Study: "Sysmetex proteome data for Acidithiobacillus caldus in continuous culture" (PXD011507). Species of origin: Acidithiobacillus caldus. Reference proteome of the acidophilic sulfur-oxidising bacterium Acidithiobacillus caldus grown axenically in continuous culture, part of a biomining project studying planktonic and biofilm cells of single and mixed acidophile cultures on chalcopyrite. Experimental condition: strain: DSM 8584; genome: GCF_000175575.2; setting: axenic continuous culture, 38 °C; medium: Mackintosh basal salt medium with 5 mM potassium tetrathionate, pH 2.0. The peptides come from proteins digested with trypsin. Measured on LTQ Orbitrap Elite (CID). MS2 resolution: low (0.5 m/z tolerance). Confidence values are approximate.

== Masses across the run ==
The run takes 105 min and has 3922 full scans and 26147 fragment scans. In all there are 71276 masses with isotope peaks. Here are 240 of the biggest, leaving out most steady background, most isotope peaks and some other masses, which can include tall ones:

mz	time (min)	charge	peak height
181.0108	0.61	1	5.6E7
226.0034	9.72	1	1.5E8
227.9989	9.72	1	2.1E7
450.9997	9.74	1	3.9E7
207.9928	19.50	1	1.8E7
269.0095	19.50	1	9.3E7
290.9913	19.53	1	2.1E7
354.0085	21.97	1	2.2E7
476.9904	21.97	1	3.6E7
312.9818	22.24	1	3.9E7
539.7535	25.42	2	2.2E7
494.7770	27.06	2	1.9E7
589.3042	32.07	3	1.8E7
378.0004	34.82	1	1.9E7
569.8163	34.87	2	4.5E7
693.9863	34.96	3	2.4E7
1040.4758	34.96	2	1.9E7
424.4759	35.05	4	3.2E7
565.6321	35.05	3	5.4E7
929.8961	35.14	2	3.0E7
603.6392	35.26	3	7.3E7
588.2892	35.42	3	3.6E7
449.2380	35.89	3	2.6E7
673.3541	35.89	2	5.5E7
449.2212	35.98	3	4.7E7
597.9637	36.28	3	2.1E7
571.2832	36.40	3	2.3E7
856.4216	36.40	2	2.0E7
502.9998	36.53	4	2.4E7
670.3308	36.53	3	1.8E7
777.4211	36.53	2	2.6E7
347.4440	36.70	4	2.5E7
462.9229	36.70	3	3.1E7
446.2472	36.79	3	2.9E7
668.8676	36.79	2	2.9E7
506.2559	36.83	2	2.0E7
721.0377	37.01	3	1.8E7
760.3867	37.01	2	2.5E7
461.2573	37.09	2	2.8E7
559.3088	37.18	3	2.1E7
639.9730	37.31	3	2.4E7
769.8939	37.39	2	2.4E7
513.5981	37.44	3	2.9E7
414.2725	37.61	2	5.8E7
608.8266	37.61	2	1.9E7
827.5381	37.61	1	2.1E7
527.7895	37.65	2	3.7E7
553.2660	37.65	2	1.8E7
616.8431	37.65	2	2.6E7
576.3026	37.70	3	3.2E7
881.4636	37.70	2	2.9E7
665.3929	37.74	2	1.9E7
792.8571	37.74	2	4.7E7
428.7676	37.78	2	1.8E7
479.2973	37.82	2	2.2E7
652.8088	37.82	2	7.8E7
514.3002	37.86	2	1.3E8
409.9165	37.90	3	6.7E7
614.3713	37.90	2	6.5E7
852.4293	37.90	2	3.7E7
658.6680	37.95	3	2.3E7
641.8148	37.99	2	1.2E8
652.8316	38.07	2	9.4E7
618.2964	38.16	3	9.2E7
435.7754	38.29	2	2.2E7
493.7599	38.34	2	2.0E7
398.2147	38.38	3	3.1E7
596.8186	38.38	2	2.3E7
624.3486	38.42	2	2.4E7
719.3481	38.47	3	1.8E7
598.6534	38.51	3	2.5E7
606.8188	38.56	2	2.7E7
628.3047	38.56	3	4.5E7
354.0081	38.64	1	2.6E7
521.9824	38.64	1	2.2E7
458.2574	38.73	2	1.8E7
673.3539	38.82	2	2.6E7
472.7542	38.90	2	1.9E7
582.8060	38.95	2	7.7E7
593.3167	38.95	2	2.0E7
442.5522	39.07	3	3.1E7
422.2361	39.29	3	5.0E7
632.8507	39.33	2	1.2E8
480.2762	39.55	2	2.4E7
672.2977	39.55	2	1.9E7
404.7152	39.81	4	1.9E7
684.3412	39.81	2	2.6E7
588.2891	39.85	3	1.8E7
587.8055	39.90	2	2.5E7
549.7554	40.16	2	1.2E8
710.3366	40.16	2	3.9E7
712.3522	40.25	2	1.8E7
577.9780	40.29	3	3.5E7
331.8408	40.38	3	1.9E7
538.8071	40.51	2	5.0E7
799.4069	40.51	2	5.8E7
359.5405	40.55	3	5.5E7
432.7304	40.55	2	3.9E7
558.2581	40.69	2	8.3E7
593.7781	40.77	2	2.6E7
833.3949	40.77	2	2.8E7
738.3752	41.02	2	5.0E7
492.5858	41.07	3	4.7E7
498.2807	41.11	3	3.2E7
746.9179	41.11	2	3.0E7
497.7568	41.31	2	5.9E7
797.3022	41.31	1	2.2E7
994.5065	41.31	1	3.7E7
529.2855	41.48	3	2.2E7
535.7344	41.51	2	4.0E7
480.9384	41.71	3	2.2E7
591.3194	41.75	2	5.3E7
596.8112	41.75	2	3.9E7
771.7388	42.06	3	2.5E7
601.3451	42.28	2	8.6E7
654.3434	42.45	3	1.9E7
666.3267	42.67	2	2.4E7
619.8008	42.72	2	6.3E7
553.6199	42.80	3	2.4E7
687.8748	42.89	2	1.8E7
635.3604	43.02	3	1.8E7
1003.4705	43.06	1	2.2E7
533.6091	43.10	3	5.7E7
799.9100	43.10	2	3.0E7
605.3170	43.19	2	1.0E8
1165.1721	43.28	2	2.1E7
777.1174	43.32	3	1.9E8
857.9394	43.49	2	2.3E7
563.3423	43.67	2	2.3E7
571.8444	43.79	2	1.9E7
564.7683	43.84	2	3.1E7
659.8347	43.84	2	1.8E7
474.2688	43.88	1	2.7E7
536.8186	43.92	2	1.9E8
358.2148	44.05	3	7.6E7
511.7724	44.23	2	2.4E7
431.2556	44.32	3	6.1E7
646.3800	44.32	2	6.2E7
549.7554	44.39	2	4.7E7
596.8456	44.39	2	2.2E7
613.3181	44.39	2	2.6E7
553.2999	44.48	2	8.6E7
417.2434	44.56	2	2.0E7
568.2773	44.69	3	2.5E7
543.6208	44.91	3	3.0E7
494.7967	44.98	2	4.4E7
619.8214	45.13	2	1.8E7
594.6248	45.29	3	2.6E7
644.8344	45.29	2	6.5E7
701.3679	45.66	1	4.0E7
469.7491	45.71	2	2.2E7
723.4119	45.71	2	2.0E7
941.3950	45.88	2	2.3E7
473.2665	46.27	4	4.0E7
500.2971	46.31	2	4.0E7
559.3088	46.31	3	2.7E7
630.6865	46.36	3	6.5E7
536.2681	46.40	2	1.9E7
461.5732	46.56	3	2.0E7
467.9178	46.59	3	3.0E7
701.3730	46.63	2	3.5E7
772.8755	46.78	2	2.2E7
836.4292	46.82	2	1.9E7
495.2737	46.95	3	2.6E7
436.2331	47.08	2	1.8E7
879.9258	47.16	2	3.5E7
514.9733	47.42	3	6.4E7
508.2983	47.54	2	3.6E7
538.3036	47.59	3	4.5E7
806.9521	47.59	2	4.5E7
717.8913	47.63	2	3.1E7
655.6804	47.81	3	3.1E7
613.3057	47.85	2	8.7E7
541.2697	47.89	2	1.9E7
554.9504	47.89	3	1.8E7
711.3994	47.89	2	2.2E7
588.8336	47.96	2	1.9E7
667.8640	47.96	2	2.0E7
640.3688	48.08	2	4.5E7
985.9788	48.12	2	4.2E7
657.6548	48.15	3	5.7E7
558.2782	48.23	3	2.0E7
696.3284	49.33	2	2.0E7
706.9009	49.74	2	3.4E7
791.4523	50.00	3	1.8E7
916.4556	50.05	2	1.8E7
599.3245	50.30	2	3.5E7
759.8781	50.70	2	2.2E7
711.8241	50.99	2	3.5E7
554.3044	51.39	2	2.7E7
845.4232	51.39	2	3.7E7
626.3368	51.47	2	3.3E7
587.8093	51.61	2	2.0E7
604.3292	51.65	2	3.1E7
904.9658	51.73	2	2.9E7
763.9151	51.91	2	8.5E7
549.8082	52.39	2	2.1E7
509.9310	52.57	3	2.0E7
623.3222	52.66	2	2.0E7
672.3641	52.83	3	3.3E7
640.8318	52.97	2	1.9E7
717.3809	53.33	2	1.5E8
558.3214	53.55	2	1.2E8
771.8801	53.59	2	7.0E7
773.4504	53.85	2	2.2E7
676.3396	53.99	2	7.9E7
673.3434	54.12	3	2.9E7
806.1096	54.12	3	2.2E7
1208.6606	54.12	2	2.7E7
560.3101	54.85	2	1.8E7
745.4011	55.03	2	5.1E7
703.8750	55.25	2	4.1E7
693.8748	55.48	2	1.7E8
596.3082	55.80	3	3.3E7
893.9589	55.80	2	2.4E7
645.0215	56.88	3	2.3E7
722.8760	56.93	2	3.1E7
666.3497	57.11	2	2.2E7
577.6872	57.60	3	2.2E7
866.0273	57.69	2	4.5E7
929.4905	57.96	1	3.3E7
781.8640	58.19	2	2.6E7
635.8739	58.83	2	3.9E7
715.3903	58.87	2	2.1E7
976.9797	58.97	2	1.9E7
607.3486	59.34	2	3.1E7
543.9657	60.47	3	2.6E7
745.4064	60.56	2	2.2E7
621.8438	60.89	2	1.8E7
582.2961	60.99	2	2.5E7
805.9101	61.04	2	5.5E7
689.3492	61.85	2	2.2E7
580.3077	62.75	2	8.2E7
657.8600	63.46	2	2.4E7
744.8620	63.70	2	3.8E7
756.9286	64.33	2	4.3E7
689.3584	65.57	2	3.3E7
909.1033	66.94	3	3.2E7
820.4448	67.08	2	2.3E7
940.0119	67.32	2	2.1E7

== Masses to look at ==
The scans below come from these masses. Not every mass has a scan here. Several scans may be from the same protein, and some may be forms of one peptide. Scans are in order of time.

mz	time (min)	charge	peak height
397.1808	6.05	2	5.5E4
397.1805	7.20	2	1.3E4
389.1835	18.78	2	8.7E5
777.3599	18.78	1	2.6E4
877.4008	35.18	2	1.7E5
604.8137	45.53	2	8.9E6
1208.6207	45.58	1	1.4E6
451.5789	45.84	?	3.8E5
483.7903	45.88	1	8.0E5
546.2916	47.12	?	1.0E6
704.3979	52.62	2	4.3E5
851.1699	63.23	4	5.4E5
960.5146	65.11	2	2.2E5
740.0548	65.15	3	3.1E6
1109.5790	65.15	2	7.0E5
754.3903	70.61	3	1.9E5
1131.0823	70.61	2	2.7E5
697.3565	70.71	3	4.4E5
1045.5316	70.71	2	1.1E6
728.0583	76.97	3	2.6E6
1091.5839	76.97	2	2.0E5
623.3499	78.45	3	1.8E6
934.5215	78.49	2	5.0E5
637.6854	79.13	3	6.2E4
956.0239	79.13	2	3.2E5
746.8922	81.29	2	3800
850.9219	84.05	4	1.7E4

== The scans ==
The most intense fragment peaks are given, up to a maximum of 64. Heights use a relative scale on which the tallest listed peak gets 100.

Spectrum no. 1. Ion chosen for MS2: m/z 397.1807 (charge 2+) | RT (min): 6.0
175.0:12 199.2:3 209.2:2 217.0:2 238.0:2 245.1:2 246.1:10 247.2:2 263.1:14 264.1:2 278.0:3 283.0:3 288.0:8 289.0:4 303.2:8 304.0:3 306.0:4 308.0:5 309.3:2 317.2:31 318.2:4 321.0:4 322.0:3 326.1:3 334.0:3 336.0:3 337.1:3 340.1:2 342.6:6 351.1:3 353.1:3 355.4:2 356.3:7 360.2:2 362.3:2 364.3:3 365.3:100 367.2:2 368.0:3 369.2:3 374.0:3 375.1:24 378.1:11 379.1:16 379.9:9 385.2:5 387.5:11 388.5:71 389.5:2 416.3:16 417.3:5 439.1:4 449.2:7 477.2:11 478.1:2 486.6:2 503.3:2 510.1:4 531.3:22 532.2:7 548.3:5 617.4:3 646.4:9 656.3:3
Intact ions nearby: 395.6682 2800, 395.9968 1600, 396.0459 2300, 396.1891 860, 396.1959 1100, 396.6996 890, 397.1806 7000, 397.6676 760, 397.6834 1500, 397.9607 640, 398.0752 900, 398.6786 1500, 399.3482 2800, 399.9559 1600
Ion assignments: y1 = 175.0 | y2 = 246.1 | y3 = 317.2 | y4 = 416.3 | y5 = 531.3 | y6 = 646.4 | b2 = 263.1 | b3 = 378.1 | b4 = 477.2 | b5 = 548.3 | b2-H2O = 245.1 | p-H2O^2+ = 388.5 | y4 isotope = 417.3 | b4 isotope = 478.1 | y5 isotope = 532.2
Interpretation: M[Oxidation]DDVAAR [almost certain, 99%]
Source protein: Acyl carrier protein (acpP, A0A1E7YRR4)

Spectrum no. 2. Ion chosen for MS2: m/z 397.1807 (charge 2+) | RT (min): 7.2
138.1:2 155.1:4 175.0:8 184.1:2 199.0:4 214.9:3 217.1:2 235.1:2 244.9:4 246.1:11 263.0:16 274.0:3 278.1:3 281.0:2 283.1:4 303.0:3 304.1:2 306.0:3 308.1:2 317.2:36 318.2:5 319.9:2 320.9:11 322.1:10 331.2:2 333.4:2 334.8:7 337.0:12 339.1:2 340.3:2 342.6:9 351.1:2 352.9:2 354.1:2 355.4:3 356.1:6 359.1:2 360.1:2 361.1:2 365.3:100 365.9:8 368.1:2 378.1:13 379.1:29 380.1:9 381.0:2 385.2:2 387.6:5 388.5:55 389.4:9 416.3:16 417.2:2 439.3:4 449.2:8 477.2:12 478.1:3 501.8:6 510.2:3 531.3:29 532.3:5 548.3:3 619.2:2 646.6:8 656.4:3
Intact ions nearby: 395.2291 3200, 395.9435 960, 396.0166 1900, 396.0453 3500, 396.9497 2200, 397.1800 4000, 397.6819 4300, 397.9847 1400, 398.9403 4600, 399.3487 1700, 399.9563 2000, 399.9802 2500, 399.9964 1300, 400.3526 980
The same precursor as scan 1. Recurring here: scan 1's b3, b4, b5, y1, y2, y3, y4 and y5.
Ion assignments: y1 = 175.0 | y2 = 246.1 | y3 = 317.2 | y4 = 416.3 | y5 = 531.3 | b2 = 263.0 | b3 = 378.1 | b4 = 477.2 | b5 = 548.3 | b3-H2O = 360.1 | a4 = 449.2 | p-H2O^2+ = 388.5 | y4 isotope = 417.2 | b4 isotope = 478.1 | y5 isotope = 532.3
Interpretation: M[Oxidation]DDVAAR [almost certain, 99%]
Source protein: Acyl carrier protein (acpP, A0A1E7YRR4)

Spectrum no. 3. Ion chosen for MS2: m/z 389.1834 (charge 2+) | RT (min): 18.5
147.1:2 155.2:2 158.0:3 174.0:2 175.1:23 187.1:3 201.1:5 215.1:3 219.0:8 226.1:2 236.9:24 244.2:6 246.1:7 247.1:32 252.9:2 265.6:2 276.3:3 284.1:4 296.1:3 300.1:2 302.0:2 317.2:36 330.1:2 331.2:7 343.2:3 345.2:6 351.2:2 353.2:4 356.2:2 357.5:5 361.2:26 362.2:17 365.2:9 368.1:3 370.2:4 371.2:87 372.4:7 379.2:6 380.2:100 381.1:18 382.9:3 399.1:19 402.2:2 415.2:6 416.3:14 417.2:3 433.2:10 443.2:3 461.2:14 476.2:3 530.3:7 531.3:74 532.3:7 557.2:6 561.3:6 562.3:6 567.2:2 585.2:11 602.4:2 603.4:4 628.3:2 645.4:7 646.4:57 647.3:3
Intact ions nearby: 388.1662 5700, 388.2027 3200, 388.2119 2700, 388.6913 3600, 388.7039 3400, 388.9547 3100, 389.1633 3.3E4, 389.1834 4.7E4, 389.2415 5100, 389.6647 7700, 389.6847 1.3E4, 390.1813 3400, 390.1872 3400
Relative to scan 1, this peptide measures about 15.99 Da lighter. Shared peaks include scan 1's y1, y2, y3, y4, y5 and y6. Shifted by that mass: scan 1's b2 to 247.1, b3 to 362.2, b4 to 461.2.
Ion assignments: y1 = 175.1 | y2 = 246.1 | y3 = 317.2 | y4 = 416.3 | y5 = 531.3 | y6 = 646.4 | b2 = 247.1 | b3 = 362.2 | b4 = 461.2 | b6 = 603.4 | y6-H2O = 628.3 | b4-H2O = 443.2 | b6-H2O = 585.2 | a2 = 219.0 | a4 = 433.2 | p-H2O^2+ = 380.2 | y4 isotope = 417.2 | y6 isotope = 647.3
Interpretation: MDDVAAR [almost certain, 99%]
Source protein: Acyl carrier protein (acpP, A0A1E7YRR4)

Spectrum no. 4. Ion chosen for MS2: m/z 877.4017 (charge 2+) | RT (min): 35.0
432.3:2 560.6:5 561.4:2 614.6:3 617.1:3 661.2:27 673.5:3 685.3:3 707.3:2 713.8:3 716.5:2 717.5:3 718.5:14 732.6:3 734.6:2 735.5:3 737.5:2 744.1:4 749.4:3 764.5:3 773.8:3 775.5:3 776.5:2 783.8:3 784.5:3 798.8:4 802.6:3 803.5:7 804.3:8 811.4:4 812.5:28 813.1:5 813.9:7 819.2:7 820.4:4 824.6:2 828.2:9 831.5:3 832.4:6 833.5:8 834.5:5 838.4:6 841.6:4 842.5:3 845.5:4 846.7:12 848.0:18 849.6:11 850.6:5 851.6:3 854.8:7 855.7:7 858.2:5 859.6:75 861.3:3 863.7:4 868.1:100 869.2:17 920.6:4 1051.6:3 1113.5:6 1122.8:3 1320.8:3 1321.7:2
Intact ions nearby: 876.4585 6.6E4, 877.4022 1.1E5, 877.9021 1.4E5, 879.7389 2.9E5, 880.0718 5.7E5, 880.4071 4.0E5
Ion assignments: nothing assigned
Interpretation: no reliable match

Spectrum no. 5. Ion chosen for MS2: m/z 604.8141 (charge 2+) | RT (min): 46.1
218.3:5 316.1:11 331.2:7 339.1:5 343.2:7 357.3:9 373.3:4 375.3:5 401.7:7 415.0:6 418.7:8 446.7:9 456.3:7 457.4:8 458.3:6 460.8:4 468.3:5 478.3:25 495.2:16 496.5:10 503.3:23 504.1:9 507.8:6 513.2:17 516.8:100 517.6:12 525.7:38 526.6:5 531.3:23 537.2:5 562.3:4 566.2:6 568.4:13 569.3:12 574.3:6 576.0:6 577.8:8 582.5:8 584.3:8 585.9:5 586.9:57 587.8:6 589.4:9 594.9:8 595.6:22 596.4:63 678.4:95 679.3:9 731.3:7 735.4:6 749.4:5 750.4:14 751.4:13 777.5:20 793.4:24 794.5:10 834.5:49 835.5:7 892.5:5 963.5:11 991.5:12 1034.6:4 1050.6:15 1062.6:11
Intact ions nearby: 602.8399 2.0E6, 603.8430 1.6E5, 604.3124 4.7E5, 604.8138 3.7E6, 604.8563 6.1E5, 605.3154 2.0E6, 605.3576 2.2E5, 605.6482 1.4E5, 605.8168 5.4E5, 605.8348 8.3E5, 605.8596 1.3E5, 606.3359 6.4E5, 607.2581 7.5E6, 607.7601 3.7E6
Ion assignments: y3 = 331.2 | y4 = 478.3 | y6 = 678.4 | y7 = 777.5 | y8 = 834.5 | y9 = 963.5 | y10 = 1050.6 | y10^2+ = 525.7 | b6 = 531.3 | b8 = 731.3 | b10 = 991.5 | b11 = 1062.6 | y5-H2O = 589.4 | y10-H2O^2+ = 516.8 | b6-H2O = 513.2 | b7-H2O = 584.3 | a6 = 503.3 | a7 = 574.3 | y6 isotope = 679.3 | y8 isotope = 835.5
Interpretation: ASSEGVAEFLAK [almost certain, 99%]
Source protein: Thioredoxin peroxidase (BAE27_10645, A0A1E7YS80)

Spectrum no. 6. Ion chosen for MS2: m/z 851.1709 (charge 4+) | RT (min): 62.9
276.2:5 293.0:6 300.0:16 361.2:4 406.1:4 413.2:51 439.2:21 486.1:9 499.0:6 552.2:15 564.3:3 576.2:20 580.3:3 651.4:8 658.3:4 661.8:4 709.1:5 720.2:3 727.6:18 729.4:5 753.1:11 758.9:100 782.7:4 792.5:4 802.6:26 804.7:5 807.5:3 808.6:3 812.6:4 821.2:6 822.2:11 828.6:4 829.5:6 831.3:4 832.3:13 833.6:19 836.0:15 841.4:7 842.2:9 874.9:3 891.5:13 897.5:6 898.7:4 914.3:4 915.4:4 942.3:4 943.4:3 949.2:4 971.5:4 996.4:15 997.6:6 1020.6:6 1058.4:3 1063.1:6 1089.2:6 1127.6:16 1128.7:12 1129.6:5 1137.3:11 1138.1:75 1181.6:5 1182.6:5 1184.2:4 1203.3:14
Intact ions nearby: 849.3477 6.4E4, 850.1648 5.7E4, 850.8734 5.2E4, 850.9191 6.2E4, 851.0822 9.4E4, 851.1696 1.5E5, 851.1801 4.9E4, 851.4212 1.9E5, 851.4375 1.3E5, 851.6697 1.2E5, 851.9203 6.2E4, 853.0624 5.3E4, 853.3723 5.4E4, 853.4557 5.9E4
Ion assignments: y17^2+ = 1089.2 | y18^2+ = 1137.3 | y18^3+ = 758.9 | y19^2+ = 1203.3 | y19^3+ = 802.6 | y22^3+ = 891.5 | b7 = 729.4 | b9 = 897.5 | b10 = 996.4 | b11 = 1127.6 | b10 isotope = 997.6 | b11 isotope = 1128.7
Interpretation: KAPDFVAPAVMPNNEIQEQFHFSQYIHDK with an M+1 precursor [about even, 60%]; or KAPDFVAPAVMPNNEIQEQFHFSQ[Deamidated]YIHDK [less likely, 25%]
Source protein: Thioredoxin peroxidase (BAE27_10645, A0A1E7YS80), if the peptide is right

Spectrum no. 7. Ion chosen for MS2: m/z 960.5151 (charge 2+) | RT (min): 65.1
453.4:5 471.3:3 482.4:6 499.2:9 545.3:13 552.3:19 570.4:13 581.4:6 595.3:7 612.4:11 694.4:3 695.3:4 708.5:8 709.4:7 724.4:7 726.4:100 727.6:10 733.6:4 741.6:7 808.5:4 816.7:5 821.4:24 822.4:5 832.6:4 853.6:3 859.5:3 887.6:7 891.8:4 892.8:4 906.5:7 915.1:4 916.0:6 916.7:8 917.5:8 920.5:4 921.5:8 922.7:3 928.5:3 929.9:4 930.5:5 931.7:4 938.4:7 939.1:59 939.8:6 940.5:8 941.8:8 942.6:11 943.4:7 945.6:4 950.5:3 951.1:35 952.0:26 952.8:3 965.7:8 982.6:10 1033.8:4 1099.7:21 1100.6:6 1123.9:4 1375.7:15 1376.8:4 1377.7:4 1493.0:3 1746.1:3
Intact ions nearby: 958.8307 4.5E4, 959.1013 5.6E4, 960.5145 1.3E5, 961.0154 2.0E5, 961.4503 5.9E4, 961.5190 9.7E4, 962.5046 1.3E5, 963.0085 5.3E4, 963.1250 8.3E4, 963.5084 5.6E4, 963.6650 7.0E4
Ion assignments: y5 = 545.3 | y8 = 887.6 | y10 = 1099.7 | y12 = 1377.7 | y16^2+ = 917.5 | b7 = 821.4 | b8 = 920.5 | b12 = 1375.7 | y9-H2O = 982.6 | p-H2O^2+ = 951.1 | b7 isotope = 822.4 | y10 isotope = 1100.6 | b12 isotope = 1376.8
Interpretation: SIARDYDVLINDSVALR [almost certain, 99%]
Source protein: Thioredoxin peroxidase (BAE27_10645, A0A1E7YS80)

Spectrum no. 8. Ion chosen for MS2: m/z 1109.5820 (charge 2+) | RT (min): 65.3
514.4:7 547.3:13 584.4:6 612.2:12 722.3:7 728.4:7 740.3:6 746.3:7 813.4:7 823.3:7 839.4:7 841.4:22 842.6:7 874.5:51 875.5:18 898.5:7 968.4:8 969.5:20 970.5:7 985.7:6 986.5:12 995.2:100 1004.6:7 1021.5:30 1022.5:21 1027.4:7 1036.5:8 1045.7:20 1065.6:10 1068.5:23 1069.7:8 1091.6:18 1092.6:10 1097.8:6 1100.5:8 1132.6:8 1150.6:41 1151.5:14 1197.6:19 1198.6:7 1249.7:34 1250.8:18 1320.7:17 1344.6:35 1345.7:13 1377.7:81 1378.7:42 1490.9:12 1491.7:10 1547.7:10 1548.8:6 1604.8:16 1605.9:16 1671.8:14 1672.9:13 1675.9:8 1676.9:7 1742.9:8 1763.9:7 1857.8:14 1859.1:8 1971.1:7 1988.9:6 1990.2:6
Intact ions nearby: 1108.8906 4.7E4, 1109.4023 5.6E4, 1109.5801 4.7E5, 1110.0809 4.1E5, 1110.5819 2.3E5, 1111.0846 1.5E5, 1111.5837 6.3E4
Ion assignments: y5 = 547.3 | y8 = 874.5 | y9 = 1021.5 | y10 = 1150.6 | y11 = 1249.7 | y12 = 1320.7 | y13 = 1377.7 | y14 = 1490.9 | y15 = 1547.7 | y16 = 1604.8 | y17 = 1675.9 | y20 = 1988.9 | y20^2+ = 995.2 | y21^2+ = 1045.7 | b8 = 728.4 | b9 = 841.4 | b10 = 898.5 | b11 = 969.5 | b12 = 1068.5 | b13 = 1197.6 | b14 = 1344.6 | b17 = 1671.8 | b18 = 1742.9 | b19 = 1857.8 | y10-H2O = 1132.6 | b9-H2O = 823.3 | a9 = 813.4 | b21^2+ or y21-H2O^2+ = 1036.5 | p-H2O^2+ = 1100.5 | b9 isotope = 842.6 | y8 isotope = 875.5 | b11 isotope = 970.5 | y9 isotope = 1022.5 | b12 isotope = 1069.7 | y10 isotope = 1151.5 | b13 isotope = 1198.6 | y11 isotope = 1250.8 | b14 isotope = 1345.7 | y13 isotope = 1378.7 | y14 isotope = 1491.7 | y15 isotope = 1548.8 | y16 isotope = 1605.9 | b17 isotope = 1672.9 | y17 isotope = 1676.9
Interpretation: KTPESAGGIGAVEFPMVADLTK [almost certain, 99%]
Source protein: Thioredoxin peroxidase (BAE27_10645, A0A1E7YS80)

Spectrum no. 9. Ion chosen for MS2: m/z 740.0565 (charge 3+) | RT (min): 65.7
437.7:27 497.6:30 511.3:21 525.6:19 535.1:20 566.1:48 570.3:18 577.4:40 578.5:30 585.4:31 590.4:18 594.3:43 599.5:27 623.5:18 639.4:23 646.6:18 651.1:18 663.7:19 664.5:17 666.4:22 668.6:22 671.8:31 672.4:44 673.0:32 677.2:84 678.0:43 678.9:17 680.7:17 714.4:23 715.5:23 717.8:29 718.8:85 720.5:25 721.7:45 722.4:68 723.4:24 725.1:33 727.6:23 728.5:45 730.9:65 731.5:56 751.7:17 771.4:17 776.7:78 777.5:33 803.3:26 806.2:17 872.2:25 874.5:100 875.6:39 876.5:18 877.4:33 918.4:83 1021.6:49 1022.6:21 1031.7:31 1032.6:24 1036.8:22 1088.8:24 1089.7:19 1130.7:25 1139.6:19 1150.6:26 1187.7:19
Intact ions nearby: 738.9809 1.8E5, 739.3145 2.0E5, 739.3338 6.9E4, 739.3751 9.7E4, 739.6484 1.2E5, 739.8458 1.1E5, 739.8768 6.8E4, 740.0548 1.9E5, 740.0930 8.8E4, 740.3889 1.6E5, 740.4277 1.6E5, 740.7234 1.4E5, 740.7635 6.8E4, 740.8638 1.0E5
Same neutral mass as scan 8, at another charge and at about the same time. Recurring here: scan 8's b8, y8, y9 and y10.
Ion assignments: y6 = 646.6 | y7 = 777.5 | y8 = 874.5 | y9 = 1021.6 | y9^2+ = 511.3 | y10 = 1150.6 | y16^2+ = 803.3 | b8 = 728.5 | b12^2+ = 535.1 | b13^2+ = 599.5 | b14^2+ = 673.0 | b15^2+ = 721.7 | b18^2+ = 872.2 | b13-H2O^2+ = 590.4 | b21^2+ or y21-H2O^2+ = 1036.8 | y8 isotope = 875.6 | y9 isotope = 1022.6
Interpretation: KTPESAGGIGAVEFPMVADLTK [highly likely, 90%]
Source protein: Thioredoxin peroxidase (BAE27_10645, A0A1E7YS80)

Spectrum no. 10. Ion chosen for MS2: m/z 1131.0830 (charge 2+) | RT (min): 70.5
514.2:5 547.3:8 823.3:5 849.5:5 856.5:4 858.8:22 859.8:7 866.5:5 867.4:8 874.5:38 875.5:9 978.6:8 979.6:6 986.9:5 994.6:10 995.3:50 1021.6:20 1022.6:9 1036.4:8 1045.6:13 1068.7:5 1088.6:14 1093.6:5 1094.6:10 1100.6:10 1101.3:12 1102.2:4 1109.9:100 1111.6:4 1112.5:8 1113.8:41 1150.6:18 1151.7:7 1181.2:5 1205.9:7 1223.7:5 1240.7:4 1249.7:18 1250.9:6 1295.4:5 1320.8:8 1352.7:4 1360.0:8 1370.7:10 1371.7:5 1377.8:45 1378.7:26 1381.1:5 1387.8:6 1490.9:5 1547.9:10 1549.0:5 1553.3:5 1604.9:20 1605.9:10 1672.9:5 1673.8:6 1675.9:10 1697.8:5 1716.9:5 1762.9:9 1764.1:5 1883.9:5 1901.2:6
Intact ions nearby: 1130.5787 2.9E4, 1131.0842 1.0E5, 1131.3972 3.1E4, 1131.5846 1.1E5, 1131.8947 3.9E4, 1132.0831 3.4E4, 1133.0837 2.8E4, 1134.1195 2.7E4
Compared with scan 8, the neutral mass is about 43.00 Da heavier. The peaks in common include that scan's y12, y13, y14, y15, y16, y17, y20^2+ and y21^2+. Shifted by that mass: scan 8's b12 to 1111.6, b13 to 1240.7, b14 to 1387.8.
Ion assignments: y5 = 547.3 | y8 = 874.5 | y9 = 1021.6 | y10 = 1150.6 | y11 = 1249.7 | y12 = 1320.8 | y13 = 1377.8 | y14 = 1490.9 | y15 = 1547.9 | y16 = 1604.9 | y17 = 1675.9 | y18 = 1762.9 | y20^2+ = 995.3 | y21^2+ = 1045.6 | b12 = 1111.6 | b13 = 1240.7 | b14 = 1387.8 | b9-H2O = 866.5 | b9-NH3 = 867.4 | b12-H2O = 1093.6 | b12-NH3 = 1094.6 | b13-NH3 = 1223.7 | b14-NH3 = 1370.7 | b17-NH3 = 1697.8 | b19-NH3 = 1883.9 | y8 isotope = 875.5 | y9 isotope = 1022.6 | y10 isotope = 1151.7 | y11 isotope = 1250.9 | b14-NH3 isotope = 1371.7 | y13 isotope = 1378.7 | y15 isotope = 1549.0 | y16 isotope = 1605.9
Interpretation: [Carbamyl]-KTPESAGGIGAVEFPMVADLTK [highly likely, 90%]
Source protein: Thioredoxin peroxidase (BAE27_10645, A0A1E7YS80)

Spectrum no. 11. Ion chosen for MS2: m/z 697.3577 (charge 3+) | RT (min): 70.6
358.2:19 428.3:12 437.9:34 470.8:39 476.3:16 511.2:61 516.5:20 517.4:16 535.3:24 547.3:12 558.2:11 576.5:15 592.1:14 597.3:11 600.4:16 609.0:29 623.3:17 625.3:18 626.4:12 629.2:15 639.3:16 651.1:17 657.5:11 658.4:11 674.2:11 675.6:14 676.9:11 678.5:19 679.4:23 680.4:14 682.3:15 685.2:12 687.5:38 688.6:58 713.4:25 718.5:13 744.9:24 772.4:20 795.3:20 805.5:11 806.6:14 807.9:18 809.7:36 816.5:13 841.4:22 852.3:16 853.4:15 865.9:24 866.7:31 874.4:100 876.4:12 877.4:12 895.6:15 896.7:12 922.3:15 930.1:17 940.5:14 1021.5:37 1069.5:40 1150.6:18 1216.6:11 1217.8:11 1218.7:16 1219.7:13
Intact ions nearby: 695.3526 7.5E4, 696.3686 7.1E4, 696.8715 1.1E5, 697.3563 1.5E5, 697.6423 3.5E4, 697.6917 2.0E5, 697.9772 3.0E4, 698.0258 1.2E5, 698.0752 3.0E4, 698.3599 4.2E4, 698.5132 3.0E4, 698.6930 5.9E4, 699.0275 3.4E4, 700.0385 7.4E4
Compared with scan 9, this peptide measures about 128.10 Da lighter. The peaks in common include that scan's y8, y9, y9^2+ and y10. Moved by the same mass, divided by the ion's charge: scan 9's b12^2+ to 470.8 (b11^2+ here), b13^2+ to 535.3 (b12^2+ here), b14^2+ to 609.0 (b13^2+ here), b15^2+ to 657.5 (b14^2+ here), b18^2+ to 807.9 (b17^2+ here).
Ion assignments: y4 = 476.3 | y5 = 547.3 | y8 = 874.4 | y8^2+ = 437.9 | y9 = 1021.5 | y9^2+ = 511.2 | y10 = 1150.6 | y11^2+ = 625.3 | b8 = 713.4 | b10 = 841.4 | b11 = 940.5 | b11^2+ = 470.8 | b12 = 1069.5 | b12^2+ = 535.3 | b13 = 1216.6 | b13^2+ = 609.0 | b14^2+ = 657.5 | b16^2+ = 772.4 | b17^2+ = 807.9 | b19^2+ = 922.3 | b13 isotope = 1217.8
Interpretation: TPESAGGIGAVEFPMVADLTK [highly likely, 90%]
Source protein: Thioredoxin peroxidase (BAE27_10645, A0A1E7YS80)

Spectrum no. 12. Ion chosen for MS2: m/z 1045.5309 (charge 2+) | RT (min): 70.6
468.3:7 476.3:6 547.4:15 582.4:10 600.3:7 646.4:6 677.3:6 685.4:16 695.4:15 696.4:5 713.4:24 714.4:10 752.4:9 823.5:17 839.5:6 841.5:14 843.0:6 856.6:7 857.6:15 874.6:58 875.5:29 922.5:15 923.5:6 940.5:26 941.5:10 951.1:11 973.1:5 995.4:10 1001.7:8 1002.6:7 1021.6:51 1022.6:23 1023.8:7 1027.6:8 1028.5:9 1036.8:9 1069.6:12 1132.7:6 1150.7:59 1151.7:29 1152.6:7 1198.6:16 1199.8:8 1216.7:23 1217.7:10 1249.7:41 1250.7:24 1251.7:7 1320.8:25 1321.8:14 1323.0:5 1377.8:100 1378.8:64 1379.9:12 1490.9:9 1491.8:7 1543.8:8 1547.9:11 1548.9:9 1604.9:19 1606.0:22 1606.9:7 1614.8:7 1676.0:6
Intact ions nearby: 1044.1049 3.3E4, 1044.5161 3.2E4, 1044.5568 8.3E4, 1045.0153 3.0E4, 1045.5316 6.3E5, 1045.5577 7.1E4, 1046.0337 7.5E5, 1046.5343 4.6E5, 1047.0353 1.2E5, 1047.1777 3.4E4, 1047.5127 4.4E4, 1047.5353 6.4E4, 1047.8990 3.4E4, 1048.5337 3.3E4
Same neutral mass as scan 11, at another charge and at about the same time. Recurring here: that scan's b11, b12, b13, y4, y5, y8, y9 and y10.
Ion assignments: y4 = 476.3 | y5 = 547.4 | y6 = 646.4 | y8 = 874.6 | y9 = 1021.6 | y10 = 1150.7 | y11 = 1249.7 | y12 = 1320.8 | y13 = 1377.8 | y14 = 1490.9 | y15 = 1547.9 | y16 = 1604.9 | y17 = 1676.0 | b7 = 600.3 | b8 = 713.4 | b10 = 841.5 | b11 = 940.5 | b12 = 1069.6 | b13 = 1216.7 | b16 = 1543.8 | b17 = 1614.8 | y8-H2O = 856.6 | y10-H2O = 1132.7 | b5-H2O = 468.3 | b7-H2O = 582.4 | b8-H2O = 695.4 | b9-H2O = 752.4 | b10-H2O = 823.5 | b11-H2O = 922.5 | b13-H2O = 1198.6 | a8 = 685.4 | p-H2O^2+ = 1036.8 | b8 isotope = 714.4 | y8 isotope = 875.5 | b11-H2O isotope = 923.5 | b11 isotope = 941.5 | y9 isotope = 1022.6 | y10 isotope = 1151.7 | b13-H2O isotope = 1199.8 | b13 isotope = 1217.7 | y11 isotope = 1250.7 | y12 isotope = 1321.8 | y13 isotope = 1378.8 | y14 isotope = 1491.8 | y15 isotope = 1548.9 | y16 isotope = 1606.0
Interpretation: TPESAGGIGAVEFPMVADLTK [almost certain, 99%]
Source protein: Thioredoxin peroxidase (BAE27_10645, A0A1E7YS80)

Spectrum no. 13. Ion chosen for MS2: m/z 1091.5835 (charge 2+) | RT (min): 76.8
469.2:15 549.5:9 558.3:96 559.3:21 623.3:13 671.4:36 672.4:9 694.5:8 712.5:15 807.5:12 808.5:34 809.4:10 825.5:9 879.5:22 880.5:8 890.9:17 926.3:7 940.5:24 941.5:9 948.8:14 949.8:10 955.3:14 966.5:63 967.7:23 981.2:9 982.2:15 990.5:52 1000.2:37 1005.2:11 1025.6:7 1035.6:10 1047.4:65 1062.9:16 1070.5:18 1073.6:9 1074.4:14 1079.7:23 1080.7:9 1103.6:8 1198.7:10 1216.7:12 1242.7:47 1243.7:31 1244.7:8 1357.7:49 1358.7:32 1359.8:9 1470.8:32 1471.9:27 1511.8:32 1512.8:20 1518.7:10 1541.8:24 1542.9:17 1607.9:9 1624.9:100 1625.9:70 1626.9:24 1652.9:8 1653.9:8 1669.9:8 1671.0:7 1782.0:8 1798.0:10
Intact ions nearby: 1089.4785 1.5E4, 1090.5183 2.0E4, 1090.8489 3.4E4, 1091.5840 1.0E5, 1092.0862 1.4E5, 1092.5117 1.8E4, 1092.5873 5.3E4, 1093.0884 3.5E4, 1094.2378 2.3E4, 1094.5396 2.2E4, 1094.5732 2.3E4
Ion assignments: y5 = 558.3 | y6 = 671.4 | y7 = 808.5 | y8 = 879.5 | y9 = 966.5 | y10 = 1079.7 | y11 = 1242.7 | y12 = 1357.7 | y13 = 1470.8 | y14 = 1541.8 | y15 = 1669.9 | y16 = 1798.0 | b7 = 712.5 | b8 = 825.5 | b9 = 940.5 | b10 = 1103.6 | b11 = 1216.7 | b14 = 1511.8 | b15 = 1624.9 | b19^2+ = 1047.4 | y15-NH3 = 1652.9 | b6-H2O = 623.3 | b7-H2O = 694.5 | b8-H2O = 807.5 | b11-H2O = 1198.7 | b15-NH3 = 1607.9 | y5 isotope = 559.3 | y6 isotope = 672.4 | y7 isotope = 809.4 | y8 isotope = 880.5 | b9 isotope = 941.5 | y10 isotope = 1080.7 | y11 isotope = 1243.7 | y12 isotope = 1358.7 | y13 isotope = 1471.9 | b14 isotope = 1512.8 | y14 isotope = 1542.9 | b15 isotope = 1625.9 | y15-NH3 isotope = 1653.9 | y15 isotope = 1671.0
Interpretation: IATVQQAIDYISAHLPKQDA [almost certain, 99%]
Source protein: Acyl carrier protein (acpP, A0A1E7YRR4)

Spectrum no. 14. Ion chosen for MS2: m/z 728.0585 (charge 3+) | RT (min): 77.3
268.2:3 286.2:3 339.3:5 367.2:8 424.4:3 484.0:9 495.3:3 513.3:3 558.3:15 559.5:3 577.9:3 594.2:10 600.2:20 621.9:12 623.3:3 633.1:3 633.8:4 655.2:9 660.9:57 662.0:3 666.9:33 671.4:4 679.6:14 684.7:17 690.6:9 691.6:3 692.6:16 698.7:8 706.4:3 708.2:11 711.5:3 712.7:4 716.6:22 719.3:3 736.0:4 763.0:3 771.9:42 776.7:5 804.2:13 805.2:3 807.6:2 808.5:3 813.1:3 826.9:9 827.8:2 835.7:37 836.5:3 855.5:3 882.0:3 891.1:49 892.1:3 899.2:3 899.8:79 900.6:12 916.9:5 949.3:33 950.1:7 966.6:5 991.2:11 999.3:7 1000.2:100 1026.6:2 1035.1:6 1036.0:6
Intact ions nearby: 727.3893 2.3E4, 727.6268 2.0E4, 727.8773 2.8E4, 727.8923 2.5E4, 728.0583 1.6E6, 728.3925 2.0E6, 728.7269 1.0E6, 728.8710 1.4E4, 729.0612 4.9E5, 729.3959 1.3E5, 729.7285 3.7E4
The same neutral mass as scan 13, at another charge. The peaks in common include that scan's y5, y6 and y9.
Ion assignments: y5 = 558.3 | y6 = 671.4 | y9 = 966.6 | y9^2+ = 484.0 | y11^2+ = 621.9 | y12^2+ = 679.6 | y13^2+ = 736.0 | y15^2+ = 835.7 | y16^2+ = 899.8 | y17^2+ = 949.3 | y18^3+ = 666.9 | y19^2+ = 1035.1 | y19^3+ = 690.6 | b3 = 286.2 | b5 = 513.3 | b15^2+ = 813.1 | b19^3+ = 698.7 | b3-H2O = 268.2 | b4-H2O = 367.2 | b5-H2O = 495.3 | b6-H2O = 623.3 | y16^3+ or b11-H2O^2+ = 600.2 | y5 isotope = 559.5
Interpretation: IATVQQAIDYISAHLPKQDA [almost certain, 99%]
Source protein: Acyl carrier protein (acpP, A0A1E7YRR4)

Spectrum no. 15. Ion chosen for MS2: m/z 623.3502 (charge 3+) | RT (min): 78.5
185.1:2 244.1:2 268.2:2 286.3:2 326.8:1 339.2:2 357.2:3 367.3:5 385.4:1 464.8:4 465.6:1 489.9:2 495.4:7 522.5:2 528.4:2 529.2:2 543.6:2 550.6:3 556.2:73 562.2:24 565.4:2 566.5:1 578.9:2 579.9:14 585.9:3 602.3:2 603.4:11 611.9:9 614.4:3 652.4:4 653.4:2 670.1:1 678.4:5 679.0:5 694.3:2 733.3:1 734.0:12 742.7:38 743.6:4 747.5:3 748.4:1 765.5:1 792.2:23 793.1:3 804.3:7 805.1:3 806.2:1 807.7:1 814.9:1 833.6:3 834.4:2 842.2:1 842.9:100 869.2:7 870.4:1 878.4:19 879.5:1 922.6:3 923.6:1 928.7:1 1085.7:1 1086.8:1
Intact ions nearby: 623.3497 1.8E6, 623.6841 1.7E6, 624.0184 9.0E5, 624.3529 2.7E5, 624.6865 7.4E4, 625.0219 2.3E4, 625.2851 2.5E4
Relative to scan 14, the neutral mass is about 314.12 Da lighter. Moved by the same mass, divided by the ion's charge: scan 14's y6 to 357.2 (y3 here), y11^2+ to 464.8 (y8^2+ here), y15^2+ to 678.4 (y12^2+ here), y16^2+ to 742.7 (y13^2+ here), y17^2+ to 792.2 (y14^2+ here).
Ion assignments: y3 = 357.2 | y8^2+ = 464.8 | y11^2+ = 614.4 | y12^2+ = 678.4 | y13^2+ = 742.7 | y14^2+ = 792.2 | y14^3+ = 528.4 | y15^2+ = 842.9 | y15^3+ = 562.2 | y16^2+ = 878.4 | y16^3+ = 585.9 | y3-H2O = 339.2 | y15-H2O^2+ = 833.6 | y15-H2O^3+ = 556.2 | y16-H2O^2+ = 869.2 | y16-H2O^3+ = 579.9 | b4-H2O = 367.3 | b7-H2O = 694.3 | b9-H2O = 922.6 | b9-H2O isotope = 923.6
Interpretation: IATVQQAIDYISAHLPK [almost certain, 99%]
Source protein: Acyl carrier protein (acpP, A0A1E7YRR4)

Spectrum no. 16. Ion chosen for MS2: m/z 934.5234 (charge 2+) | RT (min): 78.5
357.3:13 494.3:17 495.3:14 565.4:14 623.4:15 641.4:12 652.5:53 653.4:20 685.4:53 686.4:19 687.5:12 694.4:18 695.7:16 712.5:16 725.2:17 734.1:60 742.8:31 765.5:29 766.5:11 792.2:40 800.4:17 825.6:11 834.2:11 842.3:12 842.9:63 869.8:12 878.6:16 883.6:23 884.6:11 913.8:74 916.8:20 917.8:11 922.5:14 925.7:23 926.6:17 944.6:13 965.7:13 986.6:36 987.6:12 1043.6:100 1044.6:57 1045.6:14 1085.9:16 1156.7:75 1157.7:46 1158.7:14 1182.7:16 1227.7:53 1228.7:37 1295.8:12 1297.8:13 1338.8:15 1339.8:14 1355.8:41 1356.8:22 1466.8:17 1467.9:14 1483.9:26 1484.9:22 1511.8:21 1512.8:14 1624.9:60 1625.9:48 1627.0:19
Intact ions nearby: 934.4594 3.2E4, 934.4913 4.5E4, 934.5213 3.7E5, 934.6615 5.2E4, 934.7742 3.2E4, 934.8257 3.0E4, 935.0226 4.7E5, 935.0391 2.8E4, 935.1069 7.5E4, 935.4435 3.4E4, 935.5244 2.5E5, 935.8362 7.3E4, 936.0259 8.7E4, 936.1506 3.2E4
The same neutral mass as scan 15, at another charge and at about the same time. Shared peaks include scan 15's y3, y13^2+, y14^2+ and y15^2+.
Ion assignments: y3 = 357.3 | y4 = 494.3 | y5 = 565.4 | y6 = 652.5 | y7 = 765.5 | y9 = 1043.6 | y10 = 1156.7 | y11 = 1227.7 | y12 = 1355.8 | y13 = 1483.9 | y13^2+ = 742.8 | y14^2+ = 792.2 | y15^2+ = 842.9 | b6 = 641.4 | b7 = 712.5 | b8 = 825.6 | b14 = 1511.8 | b15 = 1624.9 | y12-NH3 = 1338.8 | y13-NH3 = 1466.8 | b6-H2O = 623.4 | b7-H2O = 694.4 | b9-H2O = 922.5 | p-H2O^2+ = 925.7 | y6 isotope = 653.4 | y7 isotope = 766.5 | y9 isotope = 1044.6 | y10 isotope = 1157.7 | y11 isotope = 1228.7 | y12-NH3 isotope = 1339.8 | y13-NH3 isotope = 1467.9 | y13 isotope = 1484.9 | b14 isotope = 1512.8 | b15 isotope = 1625.9
Interpretation: IATVQQAIDYISAHLPK [almost certain, 99%]
Source protein: Acyl carrier protein (acpP, A0A1E7YRR4)

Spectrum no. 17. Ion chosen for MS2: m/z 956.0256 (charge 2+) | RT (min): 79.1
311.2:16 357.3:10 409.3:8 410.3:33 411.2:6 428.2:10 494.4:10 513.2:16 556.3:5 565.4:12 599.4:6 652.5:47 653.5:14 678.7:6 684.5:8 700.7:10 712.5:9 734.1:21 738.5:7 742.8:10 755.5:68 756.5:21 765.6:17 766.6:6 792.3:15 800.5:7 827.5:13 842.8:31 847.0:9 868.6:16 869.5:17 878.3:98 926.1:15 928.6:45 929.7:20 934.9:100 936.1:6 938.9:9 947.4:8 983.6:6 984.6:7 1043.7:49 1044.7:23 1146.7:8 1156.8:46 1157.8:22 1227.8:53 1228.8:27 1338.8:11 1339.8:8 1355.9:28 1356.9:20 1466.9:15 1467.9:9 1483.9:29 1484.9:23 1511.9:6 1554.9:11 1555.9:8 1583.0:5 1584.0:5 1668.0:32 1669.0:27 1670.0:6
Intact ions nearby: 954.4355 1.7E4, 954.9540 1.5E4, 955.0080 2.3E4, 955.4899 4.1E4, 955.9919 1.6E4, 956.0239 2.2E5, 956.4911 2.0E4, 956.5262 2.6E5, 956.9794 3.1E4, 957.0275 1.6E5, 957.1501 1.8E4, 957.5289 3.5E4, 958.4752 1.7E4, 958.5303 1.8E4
Relative to scan 16, this peptide measures about 43.00 Da heavier. The peaks in common include scan 16's y9, y10, y11, y12, y13, y13^2+, y14^2+ and y15^2+. Shifted by that mass: that scan's b6 to 684.5, b7 to 755.5, b8 to 868.6, b14 to 1554.9, b15 to 1668.0.
Ion assignments: y3 = 357.3 | y4 = 494.4 | y5 = 565.4 | y6 = 652.5 | y7 = 765.6 | y8 = 928.6 | y9 = 1043.7 | y10 = 1156.8 | y11 = 1227.8 | y12 = 1355.9 | y12^2+ = 678.7 | y13 = 1483.9 | y13^2+ = 742.8 | y14 = 1583.0 | y14^2+ = 792.3 | y15^2+ = 842.8 | y16^2+ = 878.3 | b4 = 428.2 | b5 = 556.3 | b6 = 684.5 | b7 = 755.5 | b8 = 868.6 | b9 = 983.6 | b10 = 1146.7 | b14 = 1554.9 | b15 = 1668.0 | y12-NH3 = 1338.8 | y13-NH3 = 1466.9 | b3-H2O = 311.2 | b4-H2O = 410.3 | b7-NH3 = 738.5 | p-H2O^2+ = 947.4 | b4-H2O isotope = 411.2 | y6 isotope = 653.5 | b7 isotope = 756.5 | y7 isotope = 766.6 | y8 isotope = 929.7 | y9 isotope = 1044.7 | y10 isotope = 1157.8 | y11 isotope = 1228.8 | y12-NH3 isotope = 1339.8 | y12 isotope = 1356.9 | y13-NH3 isotope = 1467.9 | y13 isotope = 1484.9 | b14 isotope = 1555.9 | y14 isotope = 1584.0 | b15 isotope = 1669.0
Interpretation: [Carbamyl]-IATVQQAIDYISAHLPK [more likely than not, 80%]
Source protein: Acyl carrier protein (acpP, A0A1E7YRR4), if the peptide is right

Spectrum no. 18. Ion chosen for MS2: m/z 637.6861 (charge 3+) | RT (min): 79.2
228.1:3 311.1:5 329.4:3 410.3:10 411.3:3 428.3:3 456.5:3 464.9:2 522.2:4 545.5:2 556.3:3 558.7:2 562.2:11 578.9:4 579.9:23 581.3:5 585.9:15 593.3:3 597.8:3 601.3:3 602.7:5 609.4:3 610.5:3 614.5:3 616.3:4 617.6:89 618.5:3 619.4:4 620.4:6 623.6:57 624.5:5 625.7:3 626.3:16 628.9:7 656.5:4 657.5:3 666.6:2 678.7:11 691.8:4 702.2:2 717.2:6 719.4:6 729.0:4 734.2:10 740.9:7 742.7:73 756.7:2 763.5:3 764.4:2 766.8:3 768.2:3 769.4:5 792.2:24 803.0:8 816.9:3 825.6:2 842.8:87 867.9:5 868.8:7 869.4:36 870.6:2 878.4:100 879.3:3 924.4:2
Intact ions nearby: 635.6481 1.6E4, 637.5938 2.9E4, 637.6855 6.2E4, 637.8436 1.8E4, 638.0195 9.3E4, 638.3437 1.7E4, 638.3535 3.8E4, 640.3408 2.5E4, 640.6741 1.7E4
Compared with scan 16, the neutral mass is about 43.00 Da heavier. The peaks in common include scan 16's y13^2+, y14^2+ and y15^2+.
Ion assignments: y8^2+ = 464.9 | y10^2+ = 578.9 | y11^2+ = 614.5 | y12^2+ = 678.7 | y13^2+ = 742.7 | y14^2+ = 792.2 | y15^2+ = 842.8 | y15^3+ = 562.2 | y16^2+ = 878.4 | y16^3+ = 585.9 | b2 = 228.1 | b4 = 428.3 | b5 = 556.3 | y13-NH3^2+ = 734.2 | y16-H2O^3+ = 579.9 | b4-H2O or y11^3+ = 410.3
Interpretation: [Carbamyl]-IATVQQAIDYISAHLPK [highly likely, 85%]
Source protein: Acyl carrier protein (acpP, A0A1E7YRR4)

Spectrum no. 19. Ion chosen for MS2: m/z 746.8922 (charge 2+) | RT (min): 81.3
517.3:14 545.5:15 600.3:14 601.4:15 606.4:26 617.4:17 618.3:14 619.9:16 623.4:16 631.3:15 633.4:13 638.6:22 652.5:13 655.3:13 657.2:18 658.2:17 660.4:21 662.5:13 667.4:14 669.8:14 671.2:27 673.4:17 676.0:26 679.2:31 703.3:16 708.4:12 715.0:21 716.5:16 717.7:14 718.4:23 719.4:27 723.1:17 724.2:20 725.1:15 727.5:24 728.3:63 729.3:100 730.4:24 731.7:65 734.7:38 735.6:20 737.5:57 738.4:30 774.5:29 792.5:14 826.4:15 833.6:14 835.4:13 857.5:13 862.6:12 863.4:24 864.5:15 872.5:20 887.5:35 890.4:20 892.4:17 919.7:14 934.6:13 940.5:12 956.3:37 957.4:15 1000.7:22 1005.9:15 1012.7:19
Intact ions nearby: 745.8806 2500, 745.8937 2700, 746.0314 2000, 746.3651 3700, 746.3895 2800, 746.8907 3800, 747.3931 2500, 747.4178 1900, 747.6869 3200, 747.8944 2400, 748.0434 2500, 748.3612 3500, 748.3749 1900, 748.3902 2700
Ion assignments: y5 = 545.5 | y6 = 660.4 | y7 = 774.5 | y8 = 887.5 | y9 = 1000.7 | b6 = 719.4
Interpretation: DYDVLINDSVALR [highly likely, 90%]
Source protein: Thioredoxin peroxidase (BAE27_10645, A0A1E7YS80)

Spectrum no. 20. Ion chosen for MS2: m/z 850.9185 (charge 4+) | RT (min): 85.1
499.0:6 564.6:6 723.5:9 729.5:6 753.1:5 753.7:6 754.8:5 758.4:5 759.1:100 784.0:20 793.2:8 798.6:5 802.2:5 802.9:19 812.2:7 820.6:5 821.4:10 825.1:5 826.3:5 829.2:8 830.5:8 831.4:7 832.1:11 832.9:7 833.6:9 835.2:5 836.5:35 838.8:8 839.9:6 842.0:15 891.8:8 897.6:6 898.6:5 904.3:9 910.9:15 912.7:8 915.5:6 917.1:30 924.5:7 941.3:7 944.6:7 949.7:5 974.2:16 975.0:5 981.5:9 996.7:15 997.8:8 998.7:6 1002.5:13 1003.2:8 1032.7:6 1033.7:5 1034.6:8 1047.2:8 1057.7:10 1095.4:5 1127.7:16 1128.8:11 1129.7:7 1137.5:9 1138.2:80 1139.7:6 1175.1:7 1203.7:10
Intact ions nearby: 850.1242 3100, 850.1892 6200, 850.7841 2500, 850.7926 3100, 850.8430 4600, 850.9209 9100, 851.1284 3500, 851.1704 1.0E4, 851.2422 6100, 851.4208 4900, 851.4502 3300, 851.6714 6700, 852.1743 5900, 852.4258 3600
Ion assignments: nothing assigned
Interpretation: no peptide assigned

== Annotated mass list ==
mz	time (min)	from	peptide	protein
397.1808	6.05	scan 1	M[Oxidation]DDVAAR	acpP
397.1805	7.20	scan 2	M[Oxidation]DDVAAR	acpP
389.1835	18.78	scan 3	MDDVAAR	acpP
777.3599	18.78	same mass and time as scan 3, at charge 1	MDDVAAR	acpP
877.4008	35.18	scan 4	no label	-
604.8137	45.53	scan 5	ASSEGVAEFLAK	Thioredoxin peroxidase (A0A1E7YS80)
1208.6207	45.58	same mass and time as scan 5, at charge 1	ASSEGVAEFLAK	Thioredoxin peroxidase (A0A1E7YS80)
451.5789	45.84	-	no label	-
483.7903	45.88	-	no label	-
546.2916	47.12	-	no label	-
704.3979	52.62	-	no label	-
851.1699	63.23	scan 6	KAPDFVAPAVMPNNEIQEQFHFSQYIHDK with an M+1 precursor (uncertain)	Thioredoxin peroxidase (A0A1E7YS80), if the peptide is right
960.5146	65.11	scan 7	SIARDYDVLINDSVALR	Thioredoxin peroxidase (A0A1E7YS80)
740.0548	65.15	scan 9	KTPESAGGIGAVEFPMVADLTK	Thioredoxin peroxidase (A0A1E7YS80)
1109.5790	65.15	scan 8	KTPESAGGIGAVEFPMVADLTK	Thioredoxin peroxidase (A0A1E7YS80)
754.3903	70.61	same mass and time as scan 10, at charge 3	[Carbamyl]-KTPESAGGIGAVEFPMVADLTK	Thioredoxin peroxidase (A0A1E7YS80)
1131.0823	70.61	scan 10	[Carbamyl]-KTPESAGGIGAVEFPMVADLTK	Thioredoxin peroxidase (A0A1E7YS80)
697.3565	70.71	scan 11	TPESAGGIGAVEFPMVADLTK	Thioredoxin peroxidase (A0A1E7YS80)
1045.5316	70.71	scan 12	TPESAGGIGAVEFPMVADLTK	Thioredoxin peroxidase (A0A1E7YS80)
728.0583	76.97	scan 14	IATVQQAIDYISAHLPKQDA	acpP
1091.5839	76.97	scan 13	IATVQQAIDYISAHLPKQDA	acpP
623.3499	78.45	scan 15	IATVQQAIDYISAHLPK	acpP
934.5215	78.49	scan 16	IATVQQAIDYISAHLPK	acpP
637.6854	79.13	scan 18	[Carbamyl]-IATVQQAIDYISAHLPK	acpP
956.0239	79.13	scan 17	[Carbamyl]-IATVQQAIDYISAHLPK (uncertain)	acpP, if the peptide is right
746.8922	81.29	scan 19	DYDVLINDSVALR	Thioredoxin peroxidase (A0A1E7YS80)
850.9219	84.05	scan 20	no label	-

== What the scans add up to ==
- Scans 1, 2, 3, 13, 14, 15, 16 and 18: 3 peptides of Acyl carrier protein (acpP, A0A1E7YRR4). These scans cover residues 1-7 and 63-82 of its 82 residues. Scan 17 may belong here too.
- Scans 5, 7, 8, 9, 10, 11, 12 and 19: 5 peptides of Thioredoxin peroxidase (BAE27_10645, A0A1E7YS80). These scans cover residues 88-126 and 184-195 of its 200 residues. Scan 6 may belong here too.